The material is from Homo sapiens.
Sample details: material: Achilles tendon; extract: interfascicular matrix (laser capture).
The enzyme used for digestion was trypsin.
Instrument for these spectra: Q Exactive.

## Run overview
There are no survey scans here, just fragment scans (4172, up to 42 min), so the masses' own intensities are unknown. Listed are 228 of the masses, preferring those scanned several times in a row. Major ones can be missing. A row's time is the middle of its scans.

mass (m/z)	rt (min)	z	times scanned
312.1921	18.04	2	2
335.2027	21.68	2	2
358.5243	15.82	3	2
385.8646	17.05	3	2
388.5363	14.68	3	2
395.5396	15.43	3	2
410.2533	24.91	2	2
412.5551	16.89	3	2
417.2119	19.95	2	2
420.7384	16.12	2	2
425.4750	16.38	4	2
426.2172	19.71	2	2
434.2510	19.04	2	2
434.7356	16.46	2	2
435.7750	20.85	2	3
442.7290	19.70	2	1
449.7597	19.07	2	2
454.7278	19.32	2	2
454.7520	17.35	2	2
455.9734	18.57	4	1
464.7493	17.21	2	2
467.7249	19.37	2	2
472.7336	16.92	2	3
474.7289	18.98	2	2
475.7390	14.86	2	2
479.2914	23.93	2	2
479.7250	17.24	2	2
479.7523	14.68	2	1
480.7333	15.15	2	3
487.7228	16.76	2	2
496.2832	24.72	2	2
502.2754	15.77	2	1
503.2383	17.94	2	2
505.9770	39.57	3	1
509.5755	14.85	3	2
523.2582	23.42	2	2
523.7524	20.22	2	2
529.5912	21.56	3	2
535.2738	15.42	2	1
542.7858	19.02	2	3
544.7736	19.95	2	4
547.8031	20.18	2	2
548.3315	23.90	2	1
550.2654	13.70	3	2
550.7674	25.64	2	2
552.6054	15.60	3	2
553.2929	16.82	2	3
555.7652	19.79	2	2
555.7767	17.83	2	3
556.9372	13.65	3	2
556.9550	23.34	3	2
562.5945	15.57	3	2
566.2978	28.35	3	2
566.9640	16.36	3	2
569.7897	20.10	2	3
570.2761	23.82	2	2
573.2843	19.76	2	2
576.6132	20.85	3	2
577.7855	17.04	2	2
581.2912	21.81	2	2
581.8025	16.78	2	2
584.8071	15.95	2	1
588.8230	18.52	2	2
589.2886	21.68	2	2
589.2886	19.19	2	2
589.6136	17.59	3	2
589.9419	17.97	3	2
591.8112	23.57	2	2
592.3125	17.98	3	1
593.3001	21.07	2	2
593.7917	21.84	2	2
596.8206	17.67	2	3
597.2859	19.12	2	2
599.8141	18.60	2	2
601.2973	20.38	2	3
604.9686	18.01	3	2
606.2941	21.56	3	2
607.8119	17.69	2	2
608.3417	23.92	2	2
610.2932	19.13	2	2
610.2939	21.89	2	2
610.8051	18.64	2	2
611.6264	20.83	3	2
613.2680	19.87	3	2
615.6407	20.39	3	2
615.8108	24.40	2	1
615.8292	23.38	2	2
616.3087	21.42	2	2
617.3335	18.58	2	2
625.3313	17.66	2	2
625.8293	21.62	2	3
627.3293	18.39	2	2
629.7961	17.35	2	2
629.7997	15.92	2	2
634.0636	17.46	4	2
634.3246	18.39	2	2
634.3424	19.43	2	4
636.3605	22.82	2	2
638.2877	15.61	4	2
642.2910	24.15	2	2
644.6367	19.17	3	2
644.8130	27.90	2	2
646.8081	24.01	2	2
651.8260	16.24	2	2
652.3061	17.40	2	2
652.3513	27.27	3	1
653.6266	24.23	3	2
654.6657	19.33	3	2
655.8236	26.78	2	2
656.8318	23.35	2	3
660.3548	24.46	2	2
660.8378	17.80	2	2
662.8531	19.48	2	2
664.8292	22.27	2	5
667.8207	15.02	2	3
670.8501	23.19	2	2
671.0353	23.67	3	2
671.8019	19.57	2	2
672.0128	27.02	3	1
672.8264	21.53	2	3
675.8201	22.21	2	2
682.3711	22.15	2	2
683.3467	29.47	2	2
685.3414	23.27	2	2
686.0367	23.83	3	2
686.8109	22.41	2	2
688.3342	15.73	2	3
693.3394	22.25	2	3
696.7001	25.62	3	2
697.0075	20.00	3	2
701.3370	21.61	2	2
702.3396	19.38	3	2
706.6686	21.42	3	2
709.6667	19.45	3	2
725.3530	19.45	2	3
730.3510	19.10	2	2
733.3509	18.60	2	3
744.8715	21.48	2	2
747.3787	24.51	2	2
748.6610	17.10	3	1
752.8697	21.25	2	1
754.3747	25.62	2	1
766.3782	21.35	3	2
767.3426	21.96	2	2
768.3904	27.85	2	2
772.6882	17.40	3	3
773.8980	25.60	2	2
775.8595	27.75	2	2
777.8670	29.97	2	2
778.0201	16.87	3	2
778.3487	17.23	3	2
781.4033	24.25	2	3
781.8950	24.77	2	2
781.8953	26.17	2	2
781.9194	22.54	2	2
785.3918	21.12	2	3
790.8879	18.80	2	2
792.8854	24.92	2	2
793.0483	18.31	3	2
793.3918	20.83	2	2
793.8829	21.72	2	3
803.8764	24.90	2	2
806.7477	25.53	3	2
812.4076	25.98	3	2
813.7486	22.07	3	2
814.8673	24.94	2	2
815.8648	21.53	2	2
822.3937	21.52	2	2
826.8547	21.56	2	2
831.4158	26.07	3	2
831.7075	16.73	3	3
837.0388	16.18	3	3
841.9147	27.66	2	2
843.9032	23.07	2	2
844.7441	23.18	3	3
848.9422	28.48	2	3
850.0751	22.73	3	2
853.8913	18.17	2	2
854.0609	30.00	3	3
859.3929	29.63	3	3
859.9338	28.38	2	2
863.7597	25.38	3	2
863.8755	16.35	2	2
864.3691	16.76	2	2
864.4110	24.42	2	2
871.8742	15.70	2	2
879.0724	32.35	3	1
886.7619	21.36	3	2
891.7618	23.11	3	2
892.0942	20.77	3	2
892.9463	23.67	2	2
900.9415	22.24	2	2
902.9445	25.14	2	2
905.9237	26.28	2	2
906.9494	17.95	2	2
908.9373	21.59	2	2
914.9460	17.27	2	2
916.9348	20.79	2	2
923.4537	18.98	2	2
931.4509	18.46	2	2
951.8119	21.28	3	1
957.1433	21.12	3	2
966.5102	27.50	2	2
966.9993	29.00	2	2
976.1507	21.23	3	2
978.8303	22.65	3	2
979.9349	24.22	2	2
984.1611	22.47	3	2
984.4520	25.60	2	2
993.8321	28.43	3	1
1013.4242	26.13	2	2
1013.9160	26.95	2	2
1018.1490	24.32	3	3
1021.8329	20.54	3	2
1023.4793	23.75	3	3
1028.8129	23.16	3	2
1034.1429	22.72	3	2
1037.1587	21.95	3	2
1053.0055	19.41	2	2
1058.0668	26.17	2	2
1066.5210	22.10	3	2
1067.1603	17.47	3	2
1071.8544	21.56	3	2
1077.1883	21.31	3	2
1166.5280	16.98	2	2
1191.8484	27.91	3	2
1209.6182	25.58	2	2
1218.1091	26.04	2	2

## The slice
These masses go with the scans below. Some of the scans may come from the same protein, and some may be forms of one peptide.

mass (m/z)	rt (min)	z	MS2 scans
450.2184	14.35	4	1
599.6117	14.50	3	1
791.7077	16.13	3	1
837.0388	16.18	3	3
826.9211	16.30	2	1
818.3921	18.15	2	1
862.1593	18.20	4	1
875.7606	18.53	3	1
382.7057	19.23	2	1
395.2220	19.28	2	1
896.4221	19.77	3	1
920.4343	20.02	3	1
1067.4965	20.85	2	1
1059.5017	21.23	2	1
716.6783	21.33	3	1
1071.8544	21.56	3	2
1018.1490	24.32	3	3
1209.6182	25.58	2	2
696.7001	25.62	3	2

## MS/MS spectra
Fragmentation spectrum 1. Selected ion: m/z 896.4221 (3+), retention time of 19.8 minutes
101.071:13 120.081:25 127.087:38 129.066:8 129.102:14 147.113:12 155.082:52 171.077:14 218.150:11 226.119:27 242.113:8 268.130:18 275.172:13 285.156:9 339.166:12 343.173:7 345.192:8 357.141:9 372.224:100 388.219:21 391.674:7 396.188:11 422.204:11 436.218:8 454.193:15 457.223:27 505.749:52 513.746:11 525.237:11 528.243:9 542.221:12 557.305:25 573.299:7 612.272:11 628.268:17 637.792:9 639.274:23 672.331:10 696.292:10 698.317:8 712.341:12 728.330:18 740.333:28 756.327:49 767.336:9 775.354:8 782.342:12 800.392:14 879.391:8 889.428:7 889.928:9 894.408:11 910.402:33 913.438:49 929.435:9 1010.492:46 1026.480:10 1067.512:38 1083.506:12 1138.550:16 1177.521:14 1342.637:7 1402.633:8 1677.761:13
Putative IDs:
1) GAP(+15.99)GDRGEPGPP(+15.99)GPAGFAGPP(+15.99)GADGQPGAK 0.50
2) GAPGDRGEP(+15.99)GPP(+15.99)GPAGFAGPP(+15.99)GADGQPGAK 0.15
3) something else 0.35
Peak identities (top candidate): 147.11 y1; 218.15 y2; 275.17 y3; 372.22 y4; 557.31 y6; 672.33 y7; 800.39 y9; 913.44 y10; 457.22 y10²⁺; 1010.49 y11; 505.75 y11²⁺; 1067.51 y12; 1138.55 y13; 1342.64 y15; 889.43 y20²⁺; 129.07 b2; 242.11 b3; 756.33 b8; 910.40 b10; 1177.52 b13; 637.79 b14²⁺; 1402.63 b16; 775.35 b17²⁺; 1677.76 b19; 129.10 y1-H2O; 879.39 b20-NH3²⁺; 101.07 a2; 728.33 a8; 127.09 int(PG-CO); 155.08 int(PG); 171.08 int(P(+15.99)G); 226.12 int(QP); 268.13 int(GPP(+15.99)); 339.17 int(P(+15.99)GPA); 343.17 int(RGE); 357.14 int(AP(+15.99)GD); 396.19 int(P(+15.99)GPAG); 422.20 int(PGPP(+15.99)G); 436.22 int(PP(+15.99)GPA); 454.19 int(PP(+15.99)GAD); 542.22 int(P(+15.99)GADGQ); 628.27 int(P(+15.99)GDRGE); 120.08 Imm-F; 889.93 y20²⁺ M+1

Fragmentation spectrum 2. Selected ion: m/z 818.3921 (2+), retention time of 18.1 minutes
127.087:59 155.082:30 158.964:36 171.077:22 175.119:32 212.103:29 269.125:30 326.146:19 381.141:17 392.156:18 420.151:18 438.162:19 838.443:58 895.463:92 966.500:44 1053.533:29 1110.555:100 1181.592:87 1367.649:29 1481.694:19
Putative IDs:
1) GPNGEAGSAGP(+15.99)P(+15.99)GPP(+15.99)GLR 0.35
2) GPNGEAGSAGPP(+15.99)GP(+15.99)P(+15.99)GLR 0.35
3) something else 0.30
Peak identities (top candidate): 175.12 y1; 838.44 y8; 895.46 y9; 966.50 y10; 1053.53 y11; 1110.56 y12; 1181.59 y13; 1367.65 y15; 1481.69 y16; 155.08 b2; 269.13 b3; 326.15 b4; 438.16 b5-NH3; 127.09 a2; 171.08 int(GP(+15.99)); 212.10 int(PN)

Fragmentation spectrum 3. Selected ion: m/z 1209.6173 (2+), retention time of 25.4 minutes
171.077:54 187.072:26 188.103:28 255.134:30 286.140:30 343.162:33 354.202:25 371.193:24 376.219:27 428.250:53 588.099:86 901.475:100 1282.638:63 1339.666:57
Putative IDs:
1) GEVGLP(+15.99)GLSGPVGPP(+15.99)GNP(+15.99)GANGLTGAK 0.35
2) something else 0.65
Peak identities: 376.22 y4; 901.48 y10; 1282.64 y14; 1339.67 y15; 187.07 b2; 286.14 b3; 343.16 b4; 171.08 int(P(+15.99)G); 371.19 int(P(+15.99)GLS)

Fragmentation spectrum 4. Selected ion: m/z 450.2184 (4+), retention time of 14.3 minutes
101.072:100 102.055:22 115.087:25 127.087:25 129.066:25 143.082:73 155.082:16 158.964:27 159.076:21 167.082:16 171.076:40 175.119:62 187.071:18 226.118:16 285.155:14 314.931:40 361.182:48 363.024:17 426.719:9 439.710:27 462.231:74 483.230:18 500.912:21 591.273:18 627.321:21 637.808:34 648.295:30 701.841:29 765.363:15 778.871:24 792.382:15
Putative IDs:
1) GAP(+15.99)GPQGP(+15.99)RGDKGETGER 0.70
2) something else 0.30
Peak identities: 175.12 y1; 361.18 y3; 462.23 y4; 591.27 y5; 648.30 y6; 637.81 y12²⁺; 701.84 y13²⁺; 778.87 y15²⁺; 129.07 b2; 101.07 a2; 127.09 int(GP-CO); 143.08 int(P(+15.99)G-CO); 155.08 int(GP); 159.08 int(TG); 171.08 int(P(+15.99)G); 187.07 int(GE); 226.12 int(PQ); 627.32 int(P(+15.99)RGDKG); 102.06 Imm-E

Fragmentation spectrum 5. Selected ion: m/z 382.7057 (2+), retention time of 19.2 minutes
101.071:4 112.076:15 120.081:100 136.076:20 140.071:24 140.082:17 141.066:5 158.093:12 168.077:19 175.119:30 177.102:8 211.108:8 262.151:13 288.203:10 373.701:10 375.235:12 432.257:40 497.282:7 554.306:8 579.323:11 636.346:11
Putative IDs:
1) QGFGSIR 0.99
Peak identities: 175.12 y1; 288.20 y2; 375.24 y3; 432.26 y4; 579.32 y5; 636.35 y6; 168.08 b2-H2O; 101.07 a1; 158.09 a2; 373.70 precursor-H2O²⁺; 120.08 Imm-F

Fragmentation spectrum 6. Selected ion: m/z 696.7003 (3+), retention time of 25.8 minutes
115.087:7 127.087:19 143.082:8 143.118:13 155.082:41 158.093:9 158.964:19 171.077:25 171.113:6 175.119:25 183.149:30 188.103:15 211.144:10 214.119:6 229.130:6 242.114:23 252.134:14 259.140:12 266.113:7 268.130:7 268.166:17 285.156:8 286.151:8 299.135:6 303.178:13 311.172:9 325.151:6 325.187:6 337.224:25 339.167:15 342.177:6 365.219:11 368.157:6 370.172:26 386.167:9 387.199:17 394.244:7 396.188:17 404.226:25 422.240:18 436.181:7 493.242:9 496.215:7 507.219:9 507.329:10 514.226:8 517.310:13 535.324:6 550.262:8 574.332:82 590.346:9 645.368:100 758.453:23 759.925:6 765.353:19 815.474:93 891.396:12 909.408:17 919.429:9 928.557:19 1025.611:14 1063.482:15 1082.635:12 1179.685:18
Putative IDs:
1) GSP(+15.99)GAQGPP(+15.99)GAPGPLGIAGITGAR 0.70
2) something else 0.30
Peak identities: 175.12 y1; 303.18 y3; 404.23 y4; 517.31 y5; 574.33 y6; 645.37 y7; 758.45 y8; 815.47 y9; 928.56 y10; 1025.61 y11; 1082.64 y12; 1179.69 y13; 590.35 y13²⁺; 386.17 b5; 514.23 b6; 909.41 b11; 1063.48 b13; 158.09 y1-NH3; 229.13 y2-NH3; 286.15 y3-NH3; 387.20 y4-NH3; 368.16 b5-H2O; 496.22 b6-H2O; 891.40 b11-H2O; 127.09 int(GP-CO); 143.08 int(P(+15.99)G-CO); 143.12 int(LG-CO); 155.08 int(GP); 171.08 int(P(+15.99)G); 171.11 int(LG); 183.15 int(PL-CO); 211.14 int(PL); 242.11 int(P(+15.99)GA); 252.13 int(PGP); 268.13 int(GPP(+15.99)); 268.17 int(GPL); 325.15 int(GPP(+15.99)G); 325.19 int(GPLG); 339.17 int(PP(+15.99)GA); 365.22 int(PGPL); 370.17 int(P(+15.99)GAQ); 396.19 int(QGPP(+15.99)); 422.24 int(PGPLG); 493.24 int(PP(+15.99)GAPG); 535.32 int(PGPLGI)

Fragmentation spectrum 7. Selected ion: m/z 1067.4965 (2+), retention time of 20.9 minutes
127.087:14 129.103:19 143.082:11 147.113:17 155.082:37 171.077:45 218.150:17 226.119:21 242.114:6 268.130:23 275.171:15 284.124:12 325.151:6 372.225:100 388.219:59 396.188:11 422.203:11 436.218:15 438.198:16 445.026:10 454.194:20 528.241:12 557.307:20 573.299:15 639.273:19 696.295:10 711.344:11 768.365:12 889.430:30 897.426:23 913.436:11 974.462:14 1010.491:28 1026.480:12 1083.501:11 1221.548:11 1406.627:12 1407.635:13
Putative IDs:
1) GEPGPP(+15.99)GPAGFAGP(+15.99)PGADGQP(+15.99)GAK 0.20
2) GEPGPP(+15.99)GPAGFAGPP(+15.99)GADGQP(+15.99)GAK 0.15
3) GEPGPP(+15.99)GPAGFAGP(+15.99)P(+15.99)GADGQPGAK 0.10
4) something else 0.55
Peak identities (top candidate): 147.11 y1; 218.15 y2; 275.17 y3; 388.22 y4; 573.30 y6; 913.44 y10; 1026.48 y11; 1083.50 y12; 897.43 y20²⁺; 974.46 y22²⁺; 284.12 b3; 438.20 b5; 1221.55 b14; 129.10 y1-H2O; 226.12 int(GPA); 242.11 int(AGP(+15.99)); 268.13 int(GPP(+15.99)); 325.15 int(GPP(+15.99)G); 396.19 int(P(+15.99)GPAG); 422.20 int(PGPP(+15.99)G); 436.22 int(PP(+15.99)GPA); 454.19 int(P(+15.99)PGAD)

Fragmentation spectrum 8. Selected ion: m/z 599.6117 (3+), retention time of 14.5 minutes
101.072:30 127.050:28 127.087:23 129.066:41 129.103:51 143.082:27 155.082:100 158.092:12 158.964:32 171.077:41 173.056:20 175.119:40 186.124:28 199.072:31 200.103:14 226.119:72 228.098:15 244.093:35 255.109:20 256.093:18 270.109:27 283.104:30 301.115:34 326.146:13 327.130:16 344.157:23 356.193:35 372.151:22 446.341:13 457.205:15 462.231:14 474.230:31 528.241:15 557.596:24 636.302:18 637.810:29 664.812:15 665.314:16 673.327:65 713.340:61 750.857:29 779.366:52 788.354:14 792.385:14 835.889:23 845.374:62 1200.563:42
Putative IDs:
1) GDAGAPGAP(+15.99)GGKGDAGAP(+15.99)GER 0.70
2) something else 0.30
Peak identities: 175.12 y1; 474.23 y4; 673.33 y7; 788.35 y8; 845.37 y9; 1200.56 y13; 636.30 y14²⁺; 664.81 y15²⁺; 713.34 y16²⁺; 173.06 b2; 244.09 b3; 301.12 b4; 372.15 b5; 158.09 y1-NH3; 344.16 y3-NH3; 457.21 y4-NH3; 528.24 y5-NH3; 283.10 b4-H2O; 200.10 int(AGA); 226.12 int(GAP); 228.10 int(P(+15.99)GG); 356.19 int(P(+15.99)GGK); 665.31 y15²⁺ M+1

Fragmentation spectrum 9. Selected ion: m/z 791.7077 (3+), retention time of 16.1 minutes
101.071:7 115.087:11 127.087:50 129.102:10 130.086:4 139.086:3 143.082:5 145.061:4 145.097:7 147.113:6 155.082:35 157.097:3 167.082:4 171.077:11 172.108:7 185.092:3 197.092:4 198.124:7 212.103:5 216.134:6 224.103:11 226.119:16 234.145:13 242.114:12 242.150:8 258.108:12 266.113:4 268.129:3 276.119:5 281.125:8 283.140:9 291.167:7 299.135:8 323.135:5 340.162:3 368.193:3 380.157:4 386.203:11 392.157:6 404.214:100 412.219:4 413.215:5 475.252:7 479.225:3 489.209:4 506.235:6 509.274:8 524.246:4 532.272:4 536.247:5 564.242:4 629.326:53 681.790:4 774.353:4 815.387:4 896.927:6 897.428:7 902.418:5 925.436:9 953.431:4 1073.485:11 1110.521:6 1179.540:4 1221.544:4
Putative IDs:
1) GPSGPQGP(+15.99)GGPP(+15.99)GPKGNSGEPGAP(+15.99)GSK 0.40
2) GPSGPQGPGGPP(+15.99)GP(+15.99)KGNSGEPGAP(+15.99)GSK 0.15
3) GPSGPQGPGGP(+15.99)P(+15.99)GPKGNSGEPGAP(+15.99)GSK 0.15
4) something else 0.30
Peak identities (top candidate): 147.11 y1; 234.15 y2; 291.17 y3; 404.21 y4; 475.25 y5; 532.27 y6; 629.33 y7; 815.39 y9; 902.42 y10; 1073.49 y12; 896.93 y20²⁺; 925.44 y21²⁺; 155.08 b2; 242.11 b3; 299.14 b4; 524.25 b6; 129.10 y1-H2O; 130.09 y1-NH3; 216.13 y2-H2O; 386.20 y4-H2O; 224.10 b3-H2O; 281.13 b4-H2O; 506.24 b6-H2O; 564.24 b7-NH3; 127.09 a2; 143.08 int(GP(+15.99)-CO); 145.06 int(SG); 157.10 int(PS-CO); 167.08 int(PS-H2O); 171.08 int(GP(+15.99)); 185.09 int(PS); 198.12 int(PQ-CO); 212.10 int(GGP); 226.12 int(PQ); 258.11 int(P(+15.99)GS); 268.13 int(GPP(+15.99)); 283.14 int(GPQ); 340.16 int(GPQG); 101.07 Imm-Q; 897.43 y20²⁺ M+1

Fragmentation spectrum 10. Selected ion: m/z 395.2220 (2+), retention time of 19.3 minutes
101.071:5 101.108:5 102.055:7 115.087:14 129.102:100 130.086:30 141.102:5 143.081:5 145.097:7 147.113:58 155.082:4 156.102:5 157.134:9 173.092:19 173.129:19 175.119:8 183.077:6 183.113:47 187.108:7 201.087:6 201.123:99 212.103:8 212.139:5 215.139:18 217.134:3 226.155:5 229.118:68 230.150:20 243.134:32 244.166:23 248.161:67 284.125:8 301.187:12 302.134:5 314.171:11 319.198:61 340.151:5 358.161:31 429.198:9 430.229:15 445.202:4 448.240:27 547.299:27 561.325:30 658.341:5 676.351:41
Putative IDs:
1) LDLEATK 0.99
Peak identities: 147.11 y1; 248.16 y2; 319.20 y3; 448.24 y4; 561.33 y5; 676.35 y6; 229.12 b2; 129.10 y1-H2O; 130.09 y1-NH3; 230.15 y2-H2O; 301.19 y3-H2O; 430.23 y4-H2O; 658.34 y6-H2O; 201.12 a2; 145.10 int(AT-CO); 155.08 int(AT-H2O); 173.09 int(AT); 183.08 int(EA-H2O); 201.09 int(EA); 215.14 int(LE-CO); 243.13 int(LE); 284.13 int(EAT-H2O); 302.13 int(EAT); 314.17 int(LEA); 340.15 int(DLE-H2O); 358.16 int(DLE); 429.20 int(DLEA); 101.11 Imm-K; 102.06 Imm-E

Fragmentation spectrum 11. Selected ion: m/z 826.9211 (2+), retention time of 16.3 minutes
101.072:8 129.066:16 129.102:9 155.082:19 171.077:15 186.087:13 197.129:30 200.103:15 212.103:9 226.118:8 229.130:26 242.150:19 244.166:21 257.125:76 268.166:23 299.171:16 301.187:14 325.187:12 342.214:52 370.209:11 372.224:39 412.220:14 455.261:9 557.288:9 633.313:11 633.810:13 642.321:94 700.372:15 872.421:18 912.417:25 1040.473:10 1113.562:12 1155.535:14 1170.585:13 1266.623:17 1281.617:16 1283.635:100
Putative IDs:
1) GAAGLP(+15.99)GP(+15.99)KGDRGDAGPK 0.75
2) something else 0.25
Peak identities: 244.17 y2; 301.19 y3; 372.22 y4; 700.37 y7; 872.42 y9; 1113.56 y11; 557.29 y11²⁺; 1170.59 y12; 1283.64 y13; 642.32 y13²⁺; 129.07 b2; 200.10 b3; 257.13 b4; 370.21 b5; 1281.62 b14; 129.10 y1-H2O; 633.31 y13-H2O²⁺; 633.81 y13-NH3²⁺; 101.07 a2; 229.13 a4; 342.21 a5; 155.08 int(GP); 171.08 int(P(+15.99)G); 226.12 int(AGP); 242.15 int(P(+15.99)K); 299.17 int(GP(+15.99)K); 412.22 int(P(+15.99)GP(+15.99)K)

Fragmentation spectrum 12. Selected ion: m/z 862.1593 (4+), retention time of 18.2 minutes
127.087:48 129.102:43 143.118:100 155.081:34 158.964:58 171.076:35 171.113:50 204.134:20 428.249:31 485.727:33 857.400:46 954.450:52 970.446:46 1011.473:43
Putative IDs:
1) GLVGEP(+15.99)GPAGSKGESGNKGEP(+15.99)GSAGPQGPPGPSGEEGK 0.30
2) something else 0.70
Peak identities: 204.13 y2; 857.40 y9; 954.45 y10; 1011.47 y11; 171.11 b2; 129.10 y1-H2O; 143.12 a2; 127.09 int(GP-CO); 155.08 int(GP); 171.08 int(P(+15.99)G)

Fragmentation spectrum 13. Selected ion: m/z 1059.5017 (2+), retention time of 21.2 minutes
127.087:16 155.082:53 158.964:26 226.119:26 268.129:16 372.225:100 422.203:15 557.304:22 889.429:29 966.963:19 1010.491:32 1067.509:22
Putative IDs:
1) GEPGPP(+15.99)GPAGFAGPP(+15.99)GADGQPGAK 0.30
2) something else 0.70
Peak identities: 372.23 y4; 557.30 y6; 1010.49 y11; 1067.51 y12; 889.43 y20²⁺; 127.09 int(PG-CO); 155.08 int(PG); 226.12 int(QP); 268.13 int(GPP(+15.99)); 422.20 int(PGPP(+15.99)G)

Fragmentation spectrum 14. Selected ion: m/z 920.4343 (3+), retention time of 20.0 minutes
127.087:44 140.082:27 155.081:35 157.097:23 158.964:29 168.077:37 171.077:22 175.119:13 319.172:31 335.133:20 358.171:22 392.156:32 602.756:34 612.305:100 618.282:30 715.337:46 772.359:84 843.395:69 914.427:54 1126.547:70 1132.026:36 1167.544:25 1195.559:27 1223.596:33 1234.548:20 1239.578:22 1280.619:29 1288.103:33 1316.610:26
Putative IDs:
1) QGPSGASGERGPP(+15.99)GPMGPP(+15.99)GLAGPP(+15.99)GESGR 0.35
2) something else 0.65
Peak identities: 175.12 y1; 319.17 y3; 618.28 y6; 715.34 y7; 358.17 y7²⁺; 772.36 y8; 843.40 y9; 1126.55 y12; 1223.60 y13; 612.31 y13²⁺; 1280.62 y14; 1195.56 y26²⁺; 168.08 b2-H2O; 1234.55 b14-NH3; 914.43 precursor-H2O³⁺; 127.09 int(GP-CO); 155.08 int(GP); 171.08 int(P(+15.99)G)

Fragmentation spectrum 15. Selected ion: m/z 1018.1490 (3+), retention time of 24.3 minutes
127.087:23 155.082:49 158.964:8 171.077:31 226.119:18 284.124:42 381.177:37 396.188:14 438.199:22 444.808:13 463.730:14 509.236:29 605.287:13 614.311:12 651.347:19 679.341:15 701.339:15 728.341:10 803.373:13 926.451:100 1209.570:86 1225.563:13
Putative IDs:
1) GLP(+15.99)GP(+15.99)PGAPGPQGFQGPP(+15.99)GEPGEPGASGPMGPR 0.15
2) GLP(+15.99)GPP(+15.99)GAPGPQGFQGP(+15.99)PGEPGEPGASGPMGPR 0.15
3) something else 0.70
Peak identities (top candidate): 614.31 y6; 701.34 y7; 926.45 y10; 463.73 y10²⁺; 1209.57 y13; 605.29 y13²⁺; 803.37 y17²⁺; 679.34 b8; 651.35 a8; 127.09 int(PG-CO); 155.08 int(PG); 171.08 int(P(+15.99)G); 226.12 int(PQ); 284.12 int(P(+15.99)GP(+15.99)); 381.18 int(P(+15.99)GP(+15.99)P); 396.19 int(QGPP(+15.99)); 438.20 int(P(+15.99)GP(+15.99)PG); 509.24 int(P(+15.99)GP(+15.99)PGA)

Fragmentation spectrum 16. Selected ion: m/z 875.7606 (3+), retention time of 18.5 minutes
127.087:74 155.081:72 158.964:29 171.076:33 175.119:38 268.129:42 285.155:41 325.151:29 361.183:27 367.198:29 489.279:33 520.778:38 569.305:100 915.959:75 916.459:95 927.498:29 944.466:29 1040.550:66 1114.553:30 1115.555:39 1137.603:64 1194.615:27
Putative IDs:
1) GEGGPP(+15.99)GVAGPP(+15.99)GGSGPAGPP(+15.99)GPQGVKGER 0.35
2) something else 0.65
Peak identities: 175.12 y1; 361.18 y3; 489.28 y4; 927.50 y9; 1040.55 y10; 520.78 y10²⁺; 1137.60 y11; 569.31 y11²⁺; 1194.62 y12; 915.96 y20²⁺; 944.47 y21²⁺; 1114.55 y25²⁺; 127.09 int(GP-CO); 155.08 int(GP); 171.08 int(P(+15.99)G); 268.13 int(GPP(+15.99)); 285.16 int(QGV); 325.15 int(GGPP(+15.99)); 367.20 int(PP(+15.99)GV); 916.46 y20²⁺ M+1

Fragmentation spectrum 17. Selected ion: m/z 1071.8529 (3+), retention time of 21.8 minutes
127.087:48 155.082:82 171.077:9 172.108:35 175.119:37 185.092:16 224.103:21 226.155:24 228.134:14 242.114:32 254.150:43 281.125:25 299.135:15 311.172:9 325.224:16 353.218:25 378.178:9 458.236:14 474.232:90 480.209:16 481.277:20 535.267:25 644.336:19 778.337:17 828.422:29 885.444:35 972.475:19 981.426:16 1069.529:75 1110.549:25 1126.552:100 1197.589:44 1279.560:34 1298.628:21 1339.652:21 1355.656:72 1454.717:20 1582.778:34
Putative IDs:
1) GPSGPP(+15.99)GPDGNKGEP(+15.99)GVVGAVGTAGPSGPSGLP(+15.99)GER 0.20
2) GPSGPP(+15.99)GP(+15.99)DGNKGEPGVVGAVGTAGPSGPSGLP(+15.99)GER 0.10
3) something else 0.70
Peak identities (top candidate): 175.12 y1; 474.23 y4; 644.34 y6; 828.42 y8; 885.44 y9; 972.48 y10; 1069.53 y11; 535.27 y11²⁺; 1126.55 y12; 1197.59 y13; 1298.63 y14; 1355.66 y15; 1454.72 y16; 1582.78 y18; 155.08 b2; 242.11 b3; 299.14 b4; 778.34 b9; 224.10 b3-H2O; 281.13 b4-H2O; 378.18 b5-H2O; 127.09 a2; 171.08 int(P(+15.99)G); 185.09 int(PS); 228.13 int(VGA); 480.21 int(PP(+15.99)GPD)

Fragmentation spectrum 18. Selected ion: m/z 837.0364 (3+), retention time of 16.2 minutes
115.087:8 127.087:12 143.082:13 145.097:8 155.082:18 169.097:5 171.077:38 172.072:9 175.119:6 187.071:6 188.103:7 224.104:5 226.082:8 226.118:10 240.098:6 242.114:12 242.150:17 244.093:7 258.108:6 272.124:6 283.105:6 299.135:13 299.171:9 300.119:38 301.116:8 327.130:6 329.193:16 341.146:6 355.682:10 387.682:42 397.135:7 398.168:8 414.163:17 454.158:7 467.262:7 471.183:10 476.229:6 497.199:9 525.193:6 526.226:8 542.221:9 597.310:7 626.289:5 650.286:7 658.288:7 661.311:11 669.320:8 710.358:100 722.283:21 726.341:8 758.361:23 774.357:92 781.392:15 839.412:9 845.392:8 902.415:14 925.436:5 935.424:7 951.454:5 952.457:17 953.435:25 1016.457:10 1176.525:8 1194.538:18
Putative IDs:
1) GDAGP(+15.99)AGPKGEPGSP(+15.99)GENGAP(+15.99)GQM(+15.99)GPR 0.55
2) GDAGPAGP(+15.99)KGEPGSP(+15.99)GENGAP(+15.99)GQM(+15.99)GPR 0.15
3) something else 0.30
Peak identities (top candidate): 175.12 y1; 329.19 y3; 476.23 y4; 661.31 y6; 774.36 y7; 387.68 y7²⁺; 845.39 y8; 902.42 y9; 1016.46 y10; 658.29 y13²⁺; 244.09 b3; 301.12 b4; 414.16 b5; 542.22 b7; 953.44 b11; 1194.54 b14; 597.31 y6-CH4SO; 710.36 y7-CH4SO; 355.68 y7-CH4SO²⁺; 781.39 y8-CH4SO; 952.46 y10-CH4SO; 626.29 y13-CH4SO²⁺; 226.08 b3-H2O; 283.11 b4-H2O; 935.42 b11-H2O; 1176.53 b14-H2O; 925.44 a11; 226.12 int(AGP); 240.10 int(GSP(+15.99)-H2O); 242.11 int(AGP(+15.99)); 258.11 int(GSP(+15.99)); 299.14 int(P(+15.99)GQ); 300.12 int(P(+15.99)GE); 341.15 int(GEPG); 467.26 int(P(+15.99)AGPK); 471.18 int(P(+15.99)GENG)

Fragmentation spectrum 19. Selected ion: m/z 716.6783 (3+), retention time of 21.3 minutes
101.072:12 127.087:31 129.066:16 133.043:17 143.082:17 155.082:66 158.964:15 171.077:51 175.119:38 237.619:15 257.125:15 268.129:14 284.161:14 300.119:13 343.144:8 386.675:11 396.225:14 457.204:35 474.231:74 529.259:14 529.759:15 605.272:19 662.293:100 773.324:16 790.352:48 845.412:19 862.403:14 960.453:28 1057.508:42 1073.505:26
Putative IDs:
1) GAAGPP(+15.99)GPP(+15.99)GAAGTPGLQGMP(+15.99)GER 0.30
2) something else 0.70
Peak identities: 175.12 y1; 474.23 y4; 237.62 y4²⁺; 605.27 y5; 662.29 y6; 790.35 y7; 960.45 y9; 1057.51 y10; 529.26 y10²⁺; 129.07 b2; 257.13 b4; 862.40 b11; 457.20 y4-NH3; 773.32 y7-NH3; 386.68 y7-H2O²⁺; 1073.51 b14-H2O; 101.07 a2; 127.09 int(GP-CO); 143.08 int(AA); 155.08 int(GP); 171.08 int(P(+15.99)G); 268.13 int(GPP(+15.99)); 300.12 int(P(+15.99)GE); 396.23 int(PGLQ); 529.76 y10²⁺ M+1

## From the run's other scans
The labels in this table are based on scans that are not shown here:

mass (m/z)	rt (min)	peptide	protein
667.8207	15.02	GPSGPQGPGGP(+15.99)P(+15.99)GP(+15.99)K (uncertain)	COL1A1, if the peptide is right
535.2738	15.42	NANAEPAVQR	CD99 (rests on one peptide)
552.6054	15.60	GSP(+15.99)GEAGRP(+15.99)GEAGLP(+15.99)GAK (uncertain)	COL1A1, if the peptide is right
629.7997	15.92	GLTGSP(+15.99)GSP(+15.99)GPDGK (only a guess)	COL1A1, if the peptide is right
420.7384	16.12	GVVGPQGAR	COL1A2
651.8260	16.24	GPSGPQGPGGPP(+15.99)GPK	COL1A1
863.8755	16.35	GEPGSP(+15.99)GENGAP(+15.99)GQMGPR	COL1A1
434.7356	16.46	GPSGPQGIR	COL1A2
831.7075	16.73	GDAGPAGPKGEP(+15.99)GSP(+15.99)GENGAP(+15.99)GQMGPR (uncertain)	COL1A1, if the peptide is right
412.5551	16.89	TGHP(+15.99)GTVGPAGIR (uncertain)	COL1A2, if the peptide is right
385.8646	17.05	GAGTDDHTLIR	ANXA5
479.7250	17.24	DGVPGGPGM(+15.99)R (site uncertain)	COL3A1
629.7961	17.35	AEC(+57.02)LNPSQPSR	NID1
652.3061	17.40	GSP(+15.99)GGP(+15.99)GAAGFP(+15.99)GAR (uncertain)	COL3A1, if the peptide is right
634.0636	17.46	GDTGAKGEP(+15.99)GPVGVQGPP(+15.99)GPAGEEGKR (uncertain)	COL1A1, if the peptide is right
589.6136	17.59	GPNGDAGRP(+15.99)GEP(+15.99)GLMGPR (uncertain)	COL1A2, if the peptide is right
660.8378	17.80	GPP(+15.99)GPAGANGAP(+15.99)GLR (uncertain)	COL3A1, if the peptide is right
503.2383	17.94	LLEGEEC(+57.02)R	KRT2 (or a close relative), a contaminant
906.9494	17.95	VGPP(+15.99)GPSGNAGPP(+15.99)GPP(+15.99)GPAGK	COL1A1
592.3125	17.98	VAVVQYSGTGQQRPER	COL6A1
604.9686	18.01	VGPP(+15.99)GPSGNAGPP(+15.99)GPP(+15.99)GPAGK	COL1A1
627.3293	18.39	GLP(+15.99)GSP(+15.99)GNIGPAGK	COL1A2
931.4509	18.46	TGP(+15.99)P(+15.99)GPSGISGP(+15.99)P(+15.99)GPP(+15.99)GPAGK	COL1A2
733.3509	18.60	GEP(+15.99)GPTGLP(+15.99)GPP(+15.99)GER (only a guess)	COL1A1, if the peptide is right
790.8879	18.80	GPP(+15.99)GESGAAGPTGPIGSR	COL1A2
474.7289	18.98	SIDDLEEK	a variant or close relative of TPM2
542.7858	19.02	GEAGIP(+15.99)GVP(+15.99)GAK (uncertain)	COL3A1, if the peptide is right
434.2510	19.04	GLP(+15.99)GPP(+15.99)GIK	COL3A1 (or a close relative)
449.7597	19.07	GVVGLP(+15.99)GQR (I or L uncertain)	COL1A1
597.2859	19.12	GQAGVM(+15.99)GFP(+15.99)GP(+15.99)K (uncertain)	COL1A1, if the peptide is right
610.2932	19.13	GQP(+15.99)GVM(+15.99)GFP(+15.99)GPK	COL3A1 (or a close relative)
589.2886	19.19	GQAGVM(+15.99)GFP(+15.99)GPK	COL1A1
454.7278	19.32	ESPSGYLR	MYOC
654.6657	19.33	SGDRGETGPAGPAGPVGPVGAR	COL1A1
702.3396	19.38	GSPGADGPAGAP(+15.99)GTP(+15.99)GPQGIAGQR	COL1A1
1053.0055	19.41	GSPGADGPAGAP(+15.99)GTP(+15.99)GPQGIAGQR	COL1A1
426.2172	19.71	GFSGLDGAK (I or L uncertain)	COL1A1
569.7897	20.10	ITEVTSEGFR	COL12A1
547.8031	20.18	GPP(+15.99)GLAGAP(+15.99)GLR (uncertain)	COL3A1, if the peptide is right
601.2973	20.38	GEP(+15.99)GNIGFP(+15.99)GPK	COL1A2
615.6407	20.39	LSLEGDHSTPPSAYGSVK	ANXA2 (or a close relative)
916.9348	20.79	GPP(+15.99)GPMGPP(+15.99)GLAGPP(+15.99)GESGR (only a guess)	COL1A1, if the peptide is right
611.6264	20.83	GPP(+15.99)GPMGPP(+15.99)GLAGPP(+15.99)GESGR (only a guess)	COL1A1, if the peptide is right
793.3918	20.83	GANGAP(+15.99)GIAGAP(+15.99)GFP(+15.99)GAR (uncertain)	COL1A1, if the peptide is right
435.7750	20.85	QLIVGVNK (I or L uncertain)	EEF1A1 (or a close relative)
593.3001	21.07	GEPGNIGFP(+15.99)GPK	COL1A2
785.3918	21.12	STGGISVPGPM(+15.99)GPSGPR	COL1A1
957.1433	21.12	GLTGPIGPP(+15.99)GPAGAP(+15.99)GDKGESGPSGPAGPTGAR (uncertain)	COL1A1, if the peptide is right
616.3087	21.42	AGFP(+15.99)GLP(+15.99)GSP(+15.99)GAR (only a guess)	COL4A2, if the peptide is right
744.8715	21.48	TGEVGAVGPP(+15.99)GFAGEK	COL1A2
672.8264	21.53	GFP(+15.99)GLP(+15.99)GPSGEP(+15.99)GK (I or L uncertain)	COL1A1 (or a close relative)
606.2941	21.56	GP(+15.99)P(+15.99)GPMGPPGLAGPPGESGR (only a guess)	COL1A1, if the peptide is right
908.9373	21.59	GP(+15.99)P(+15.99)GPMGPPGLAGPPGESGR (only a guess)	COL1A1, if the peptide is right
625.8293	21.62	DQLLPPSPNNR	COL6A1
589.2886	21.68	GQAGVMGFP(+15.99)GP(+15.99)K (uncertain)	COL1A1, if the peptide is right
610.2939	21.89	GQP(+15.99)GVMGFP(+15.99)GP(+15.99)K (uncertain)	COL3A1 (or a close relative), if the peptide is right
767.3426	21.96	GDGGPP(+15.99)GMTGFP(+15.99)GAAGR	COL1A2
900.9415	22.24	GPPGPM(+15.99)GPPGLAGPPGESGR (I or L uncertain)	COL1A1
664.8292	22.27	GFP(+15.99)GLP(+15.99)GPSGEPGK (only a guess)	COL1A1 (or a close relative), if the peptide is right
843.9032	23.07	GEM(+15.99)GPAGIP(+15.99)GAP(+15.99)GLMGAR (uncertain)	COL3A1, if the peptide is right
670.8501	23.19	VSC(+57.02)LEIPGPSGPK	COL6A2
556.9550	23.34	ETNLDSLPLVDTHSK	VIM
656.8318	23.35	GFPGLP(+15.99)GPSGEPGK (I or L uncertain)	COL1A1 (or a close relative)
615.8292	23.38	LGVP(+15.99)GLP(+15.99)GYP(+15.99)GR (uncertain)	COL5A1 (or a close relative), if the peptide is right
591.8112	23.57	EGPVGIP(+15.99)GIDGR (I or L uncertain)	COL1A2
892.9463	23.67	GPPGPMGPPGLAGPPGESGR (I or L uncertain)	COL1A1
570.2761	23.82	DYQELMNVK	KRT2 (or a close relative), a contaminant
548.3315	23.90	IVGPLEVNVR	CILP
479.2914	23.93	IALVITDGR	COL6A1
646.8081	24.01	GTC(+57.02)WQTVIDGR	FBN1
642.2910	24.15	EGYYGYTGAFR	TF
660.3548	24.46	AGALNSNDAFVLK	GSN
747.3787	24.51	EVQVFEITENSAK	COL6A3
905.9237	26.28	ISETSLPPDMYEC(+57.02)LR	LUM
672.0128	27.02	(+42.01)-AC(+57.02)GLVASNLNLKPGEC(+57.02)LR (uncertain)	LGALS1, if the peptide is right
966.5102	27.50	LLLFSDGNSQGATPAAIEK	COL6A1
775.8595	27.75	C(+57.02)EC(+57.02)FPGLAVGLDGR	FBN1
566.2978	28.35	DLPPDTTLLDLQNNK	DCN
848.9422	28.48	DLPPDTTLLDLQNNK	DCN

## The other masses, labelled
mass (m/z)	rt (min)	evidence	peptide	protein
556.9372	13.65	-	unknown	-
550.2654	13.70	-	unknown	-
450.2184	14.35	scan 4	GAP(+15.99)GPQGP(+15.99)RGDKGETGER (uncertain)	COL3A1, if the peptide is right
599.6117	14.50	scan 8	GDAGAPGAP(+15.99)GGKGDAGAP(+15.99)GER (uncertain)	COL3A1, if the peptide is right
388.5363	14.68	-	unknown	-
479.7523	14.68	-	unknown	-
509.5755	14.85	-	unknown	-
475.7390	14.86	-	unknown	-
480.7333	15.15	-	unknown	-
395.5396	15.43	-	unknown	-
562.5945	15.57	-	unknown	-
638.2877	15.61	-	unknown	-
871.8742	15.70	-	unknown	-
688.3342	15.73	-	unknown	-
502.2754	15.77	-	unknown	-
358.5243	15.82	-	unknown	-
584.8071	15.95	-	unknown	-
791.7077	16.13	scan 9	GPSGPQGP(+15.99)GGPP(+15.99)GPKGNSGEPGAP(+15.99)GSK (only a guess)	COL1A1, if the peptide is right
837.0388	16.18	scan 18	GDAGP(+15.99)AGPKGEPGSP(+15.99)GENGAP(+15.99)GQM(+15.99)GPR (uncertain)	COL1A1, if the peptide is right
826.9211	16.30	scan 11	GAAGLP(+15.99)GP(+15.99)KGDRGDAGPK (uncertain)	COL1A1, if the peptide is right
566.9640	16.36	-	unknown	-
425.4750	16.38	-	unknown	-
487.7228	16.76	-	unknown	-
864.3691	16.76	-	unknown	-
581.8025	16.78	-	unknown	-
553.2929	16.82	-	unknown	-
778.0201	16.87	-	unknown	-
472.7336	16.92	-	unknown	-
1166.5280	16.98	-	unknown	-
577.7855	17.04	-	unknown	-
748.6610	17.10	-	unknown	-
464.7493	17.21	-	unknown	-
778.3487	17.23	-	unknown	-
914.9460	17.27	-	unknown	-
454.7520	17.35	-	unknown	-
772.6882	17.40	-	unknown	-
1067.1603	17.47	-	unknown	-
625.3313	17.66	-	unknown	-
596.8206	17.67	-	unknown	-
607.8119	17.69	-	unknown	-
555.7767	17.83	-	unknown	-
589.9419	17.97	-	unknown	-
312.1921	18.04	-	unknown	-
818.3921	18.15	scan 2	GPNGEAGSAGP(+15.99)P(+15.99)GPP(+15.99)GLR (only a guess)	COL1A2, if the peptide is right
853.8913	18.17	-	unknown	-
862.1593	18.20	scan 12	GLVGEP(+15.99)GPAGSKGESGNKGEP(+15.99)GSAGPQGPPGPSGEEGK (only a guess)	COL1A2, if the peptide is right
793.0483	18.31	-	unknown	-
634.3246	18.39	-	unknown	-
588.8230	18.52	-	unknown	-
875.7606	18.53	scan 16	GEGGPP(+15.99)GVAGPP(+15.99)GGSGPAGPP(+15.99)GPQGVKGER (only a guess)	COL3A1, if the peptide is right
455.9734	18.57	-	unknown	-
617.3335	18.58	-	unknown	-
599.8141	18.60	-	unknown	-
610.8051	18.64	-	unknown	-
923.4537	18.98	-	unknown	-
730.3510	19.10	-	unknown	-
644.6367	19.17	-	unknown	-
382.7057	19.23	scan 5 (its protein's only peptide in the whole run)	QGFGSIR	ANGPTL7 (rests on one peptide)
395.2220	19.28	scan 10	LDLEATK	MYOC
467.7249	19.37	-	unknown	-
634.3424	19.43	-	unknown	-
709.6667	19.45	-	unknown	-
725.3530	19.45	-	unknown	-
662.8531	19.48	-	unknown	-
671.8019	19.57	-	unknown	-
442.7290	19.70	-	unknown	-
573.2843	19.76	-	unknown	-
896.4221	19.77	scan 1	GAP(+15.99)GDRGEPGPP(+15.99)GPAGFAGPP(+15.99)GADGQPGAK (uncertain)	COL1A1, if the peptide is right
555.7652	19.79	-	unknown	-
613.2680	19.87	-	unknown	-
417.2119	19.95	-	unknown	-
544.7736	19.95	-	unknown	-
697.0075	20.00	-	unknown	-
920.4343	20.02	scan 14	QGPSGASGERGPP(+15.99)GPMGPP(+15.99)GLAGPP(+15.99)GESGR (only a guess)	COL1A1, if the peptide is right
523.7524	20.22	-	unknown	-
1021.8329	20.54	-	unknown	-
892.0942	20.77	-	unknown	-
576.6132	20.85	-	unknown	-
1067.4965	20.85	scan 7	GEPGPP(+15.99)GPAGFAGP(+15.99)PGADGQP(+15.99)GAK (only a guess)	COL1A1, if the peptide is right
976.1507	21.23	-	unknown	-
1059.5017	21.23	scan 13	GEPGPP(+15.99)GPAGFAGPP(+15.99)GADGQPGAK (only a guess)	COL1A1, if the peptide is right
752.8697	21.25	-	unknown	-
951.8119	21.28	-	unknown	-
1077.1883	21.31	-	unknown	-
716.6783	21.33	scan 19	GAAGPP(+15.99)GPP(+15.99)GAAGTPGLQGMP(+15.99)GER (only a guess)	COL3A1, if the peptide is right
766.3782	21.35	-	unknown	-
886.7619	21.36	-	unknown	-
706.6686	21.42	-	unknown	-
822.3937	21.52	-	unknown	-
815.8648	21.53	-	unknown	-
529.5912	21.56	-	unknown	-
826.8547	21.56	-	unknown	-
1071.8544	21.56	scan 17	GPSGPP(+15.99)GPDGNKGEP(+15.99)GVVGAVGTAGPSGPSGLP(+15.99)GER (only a guess)	COL1A2, if the peptide is right
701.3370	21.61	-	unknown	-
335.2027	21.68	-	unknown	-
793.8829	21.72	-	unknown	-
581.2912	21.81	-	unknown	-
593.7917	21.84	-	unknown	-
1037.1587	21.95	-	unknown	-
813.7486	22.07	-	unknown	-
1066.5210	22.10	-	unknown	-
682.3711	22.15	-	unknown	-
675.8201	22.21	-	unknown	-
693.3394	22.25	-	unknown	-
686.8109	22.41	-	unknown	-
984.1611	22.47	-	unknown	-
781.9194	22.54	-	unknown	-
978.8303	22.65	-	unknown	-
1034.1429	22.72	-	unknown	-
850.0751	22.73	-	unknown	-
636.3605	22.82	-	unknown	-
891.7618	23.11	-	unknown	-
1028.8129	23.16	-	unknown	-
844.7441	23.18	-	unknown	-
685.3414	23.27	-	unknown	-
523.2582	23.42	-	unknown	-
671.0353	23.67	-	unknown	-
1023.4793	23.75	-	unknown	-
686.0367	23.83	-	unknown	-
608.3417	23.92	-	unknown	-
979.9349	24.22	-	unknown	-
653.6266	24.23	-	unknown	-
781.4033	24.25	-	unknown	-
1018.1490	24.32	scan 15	GLP(+15.99)GP(+15.99)PGAPGPQGFQGPP(+15.99)GEPGEPGASGPMGPR (only a guess)	COL1A1, if the peptide is right
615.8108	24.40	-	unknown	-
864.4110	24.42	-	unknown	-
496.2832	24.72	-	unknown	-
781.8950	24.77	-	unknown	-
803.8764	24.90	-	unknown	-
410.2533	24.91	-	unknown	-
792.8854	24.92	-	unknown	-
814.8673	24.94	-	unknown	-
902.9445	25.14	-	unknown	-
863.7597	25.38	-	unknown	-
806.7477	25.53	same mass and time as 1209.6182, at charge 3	GEVGLP(+15.99)GLSGPVGPP(+15.99)GNP(+15.99)GANGLTGAK (only a guess)	COL1A2, if the peptide is right
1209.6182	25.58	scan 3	GEVGLP(+15.99)GLSGPVGPP(+15.99)GNP(+15.99)GANGLTGAK (only a guess)	COL1A2, if the peptide is right
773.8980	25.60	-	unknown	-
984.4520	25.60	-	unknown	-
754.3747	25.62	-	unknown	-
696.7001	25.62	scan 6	GSP(+15.99)GAQGPP(+15.99)GAPGPLGIAGITGAR (uncertain)	COL3A1, if the peptide is right
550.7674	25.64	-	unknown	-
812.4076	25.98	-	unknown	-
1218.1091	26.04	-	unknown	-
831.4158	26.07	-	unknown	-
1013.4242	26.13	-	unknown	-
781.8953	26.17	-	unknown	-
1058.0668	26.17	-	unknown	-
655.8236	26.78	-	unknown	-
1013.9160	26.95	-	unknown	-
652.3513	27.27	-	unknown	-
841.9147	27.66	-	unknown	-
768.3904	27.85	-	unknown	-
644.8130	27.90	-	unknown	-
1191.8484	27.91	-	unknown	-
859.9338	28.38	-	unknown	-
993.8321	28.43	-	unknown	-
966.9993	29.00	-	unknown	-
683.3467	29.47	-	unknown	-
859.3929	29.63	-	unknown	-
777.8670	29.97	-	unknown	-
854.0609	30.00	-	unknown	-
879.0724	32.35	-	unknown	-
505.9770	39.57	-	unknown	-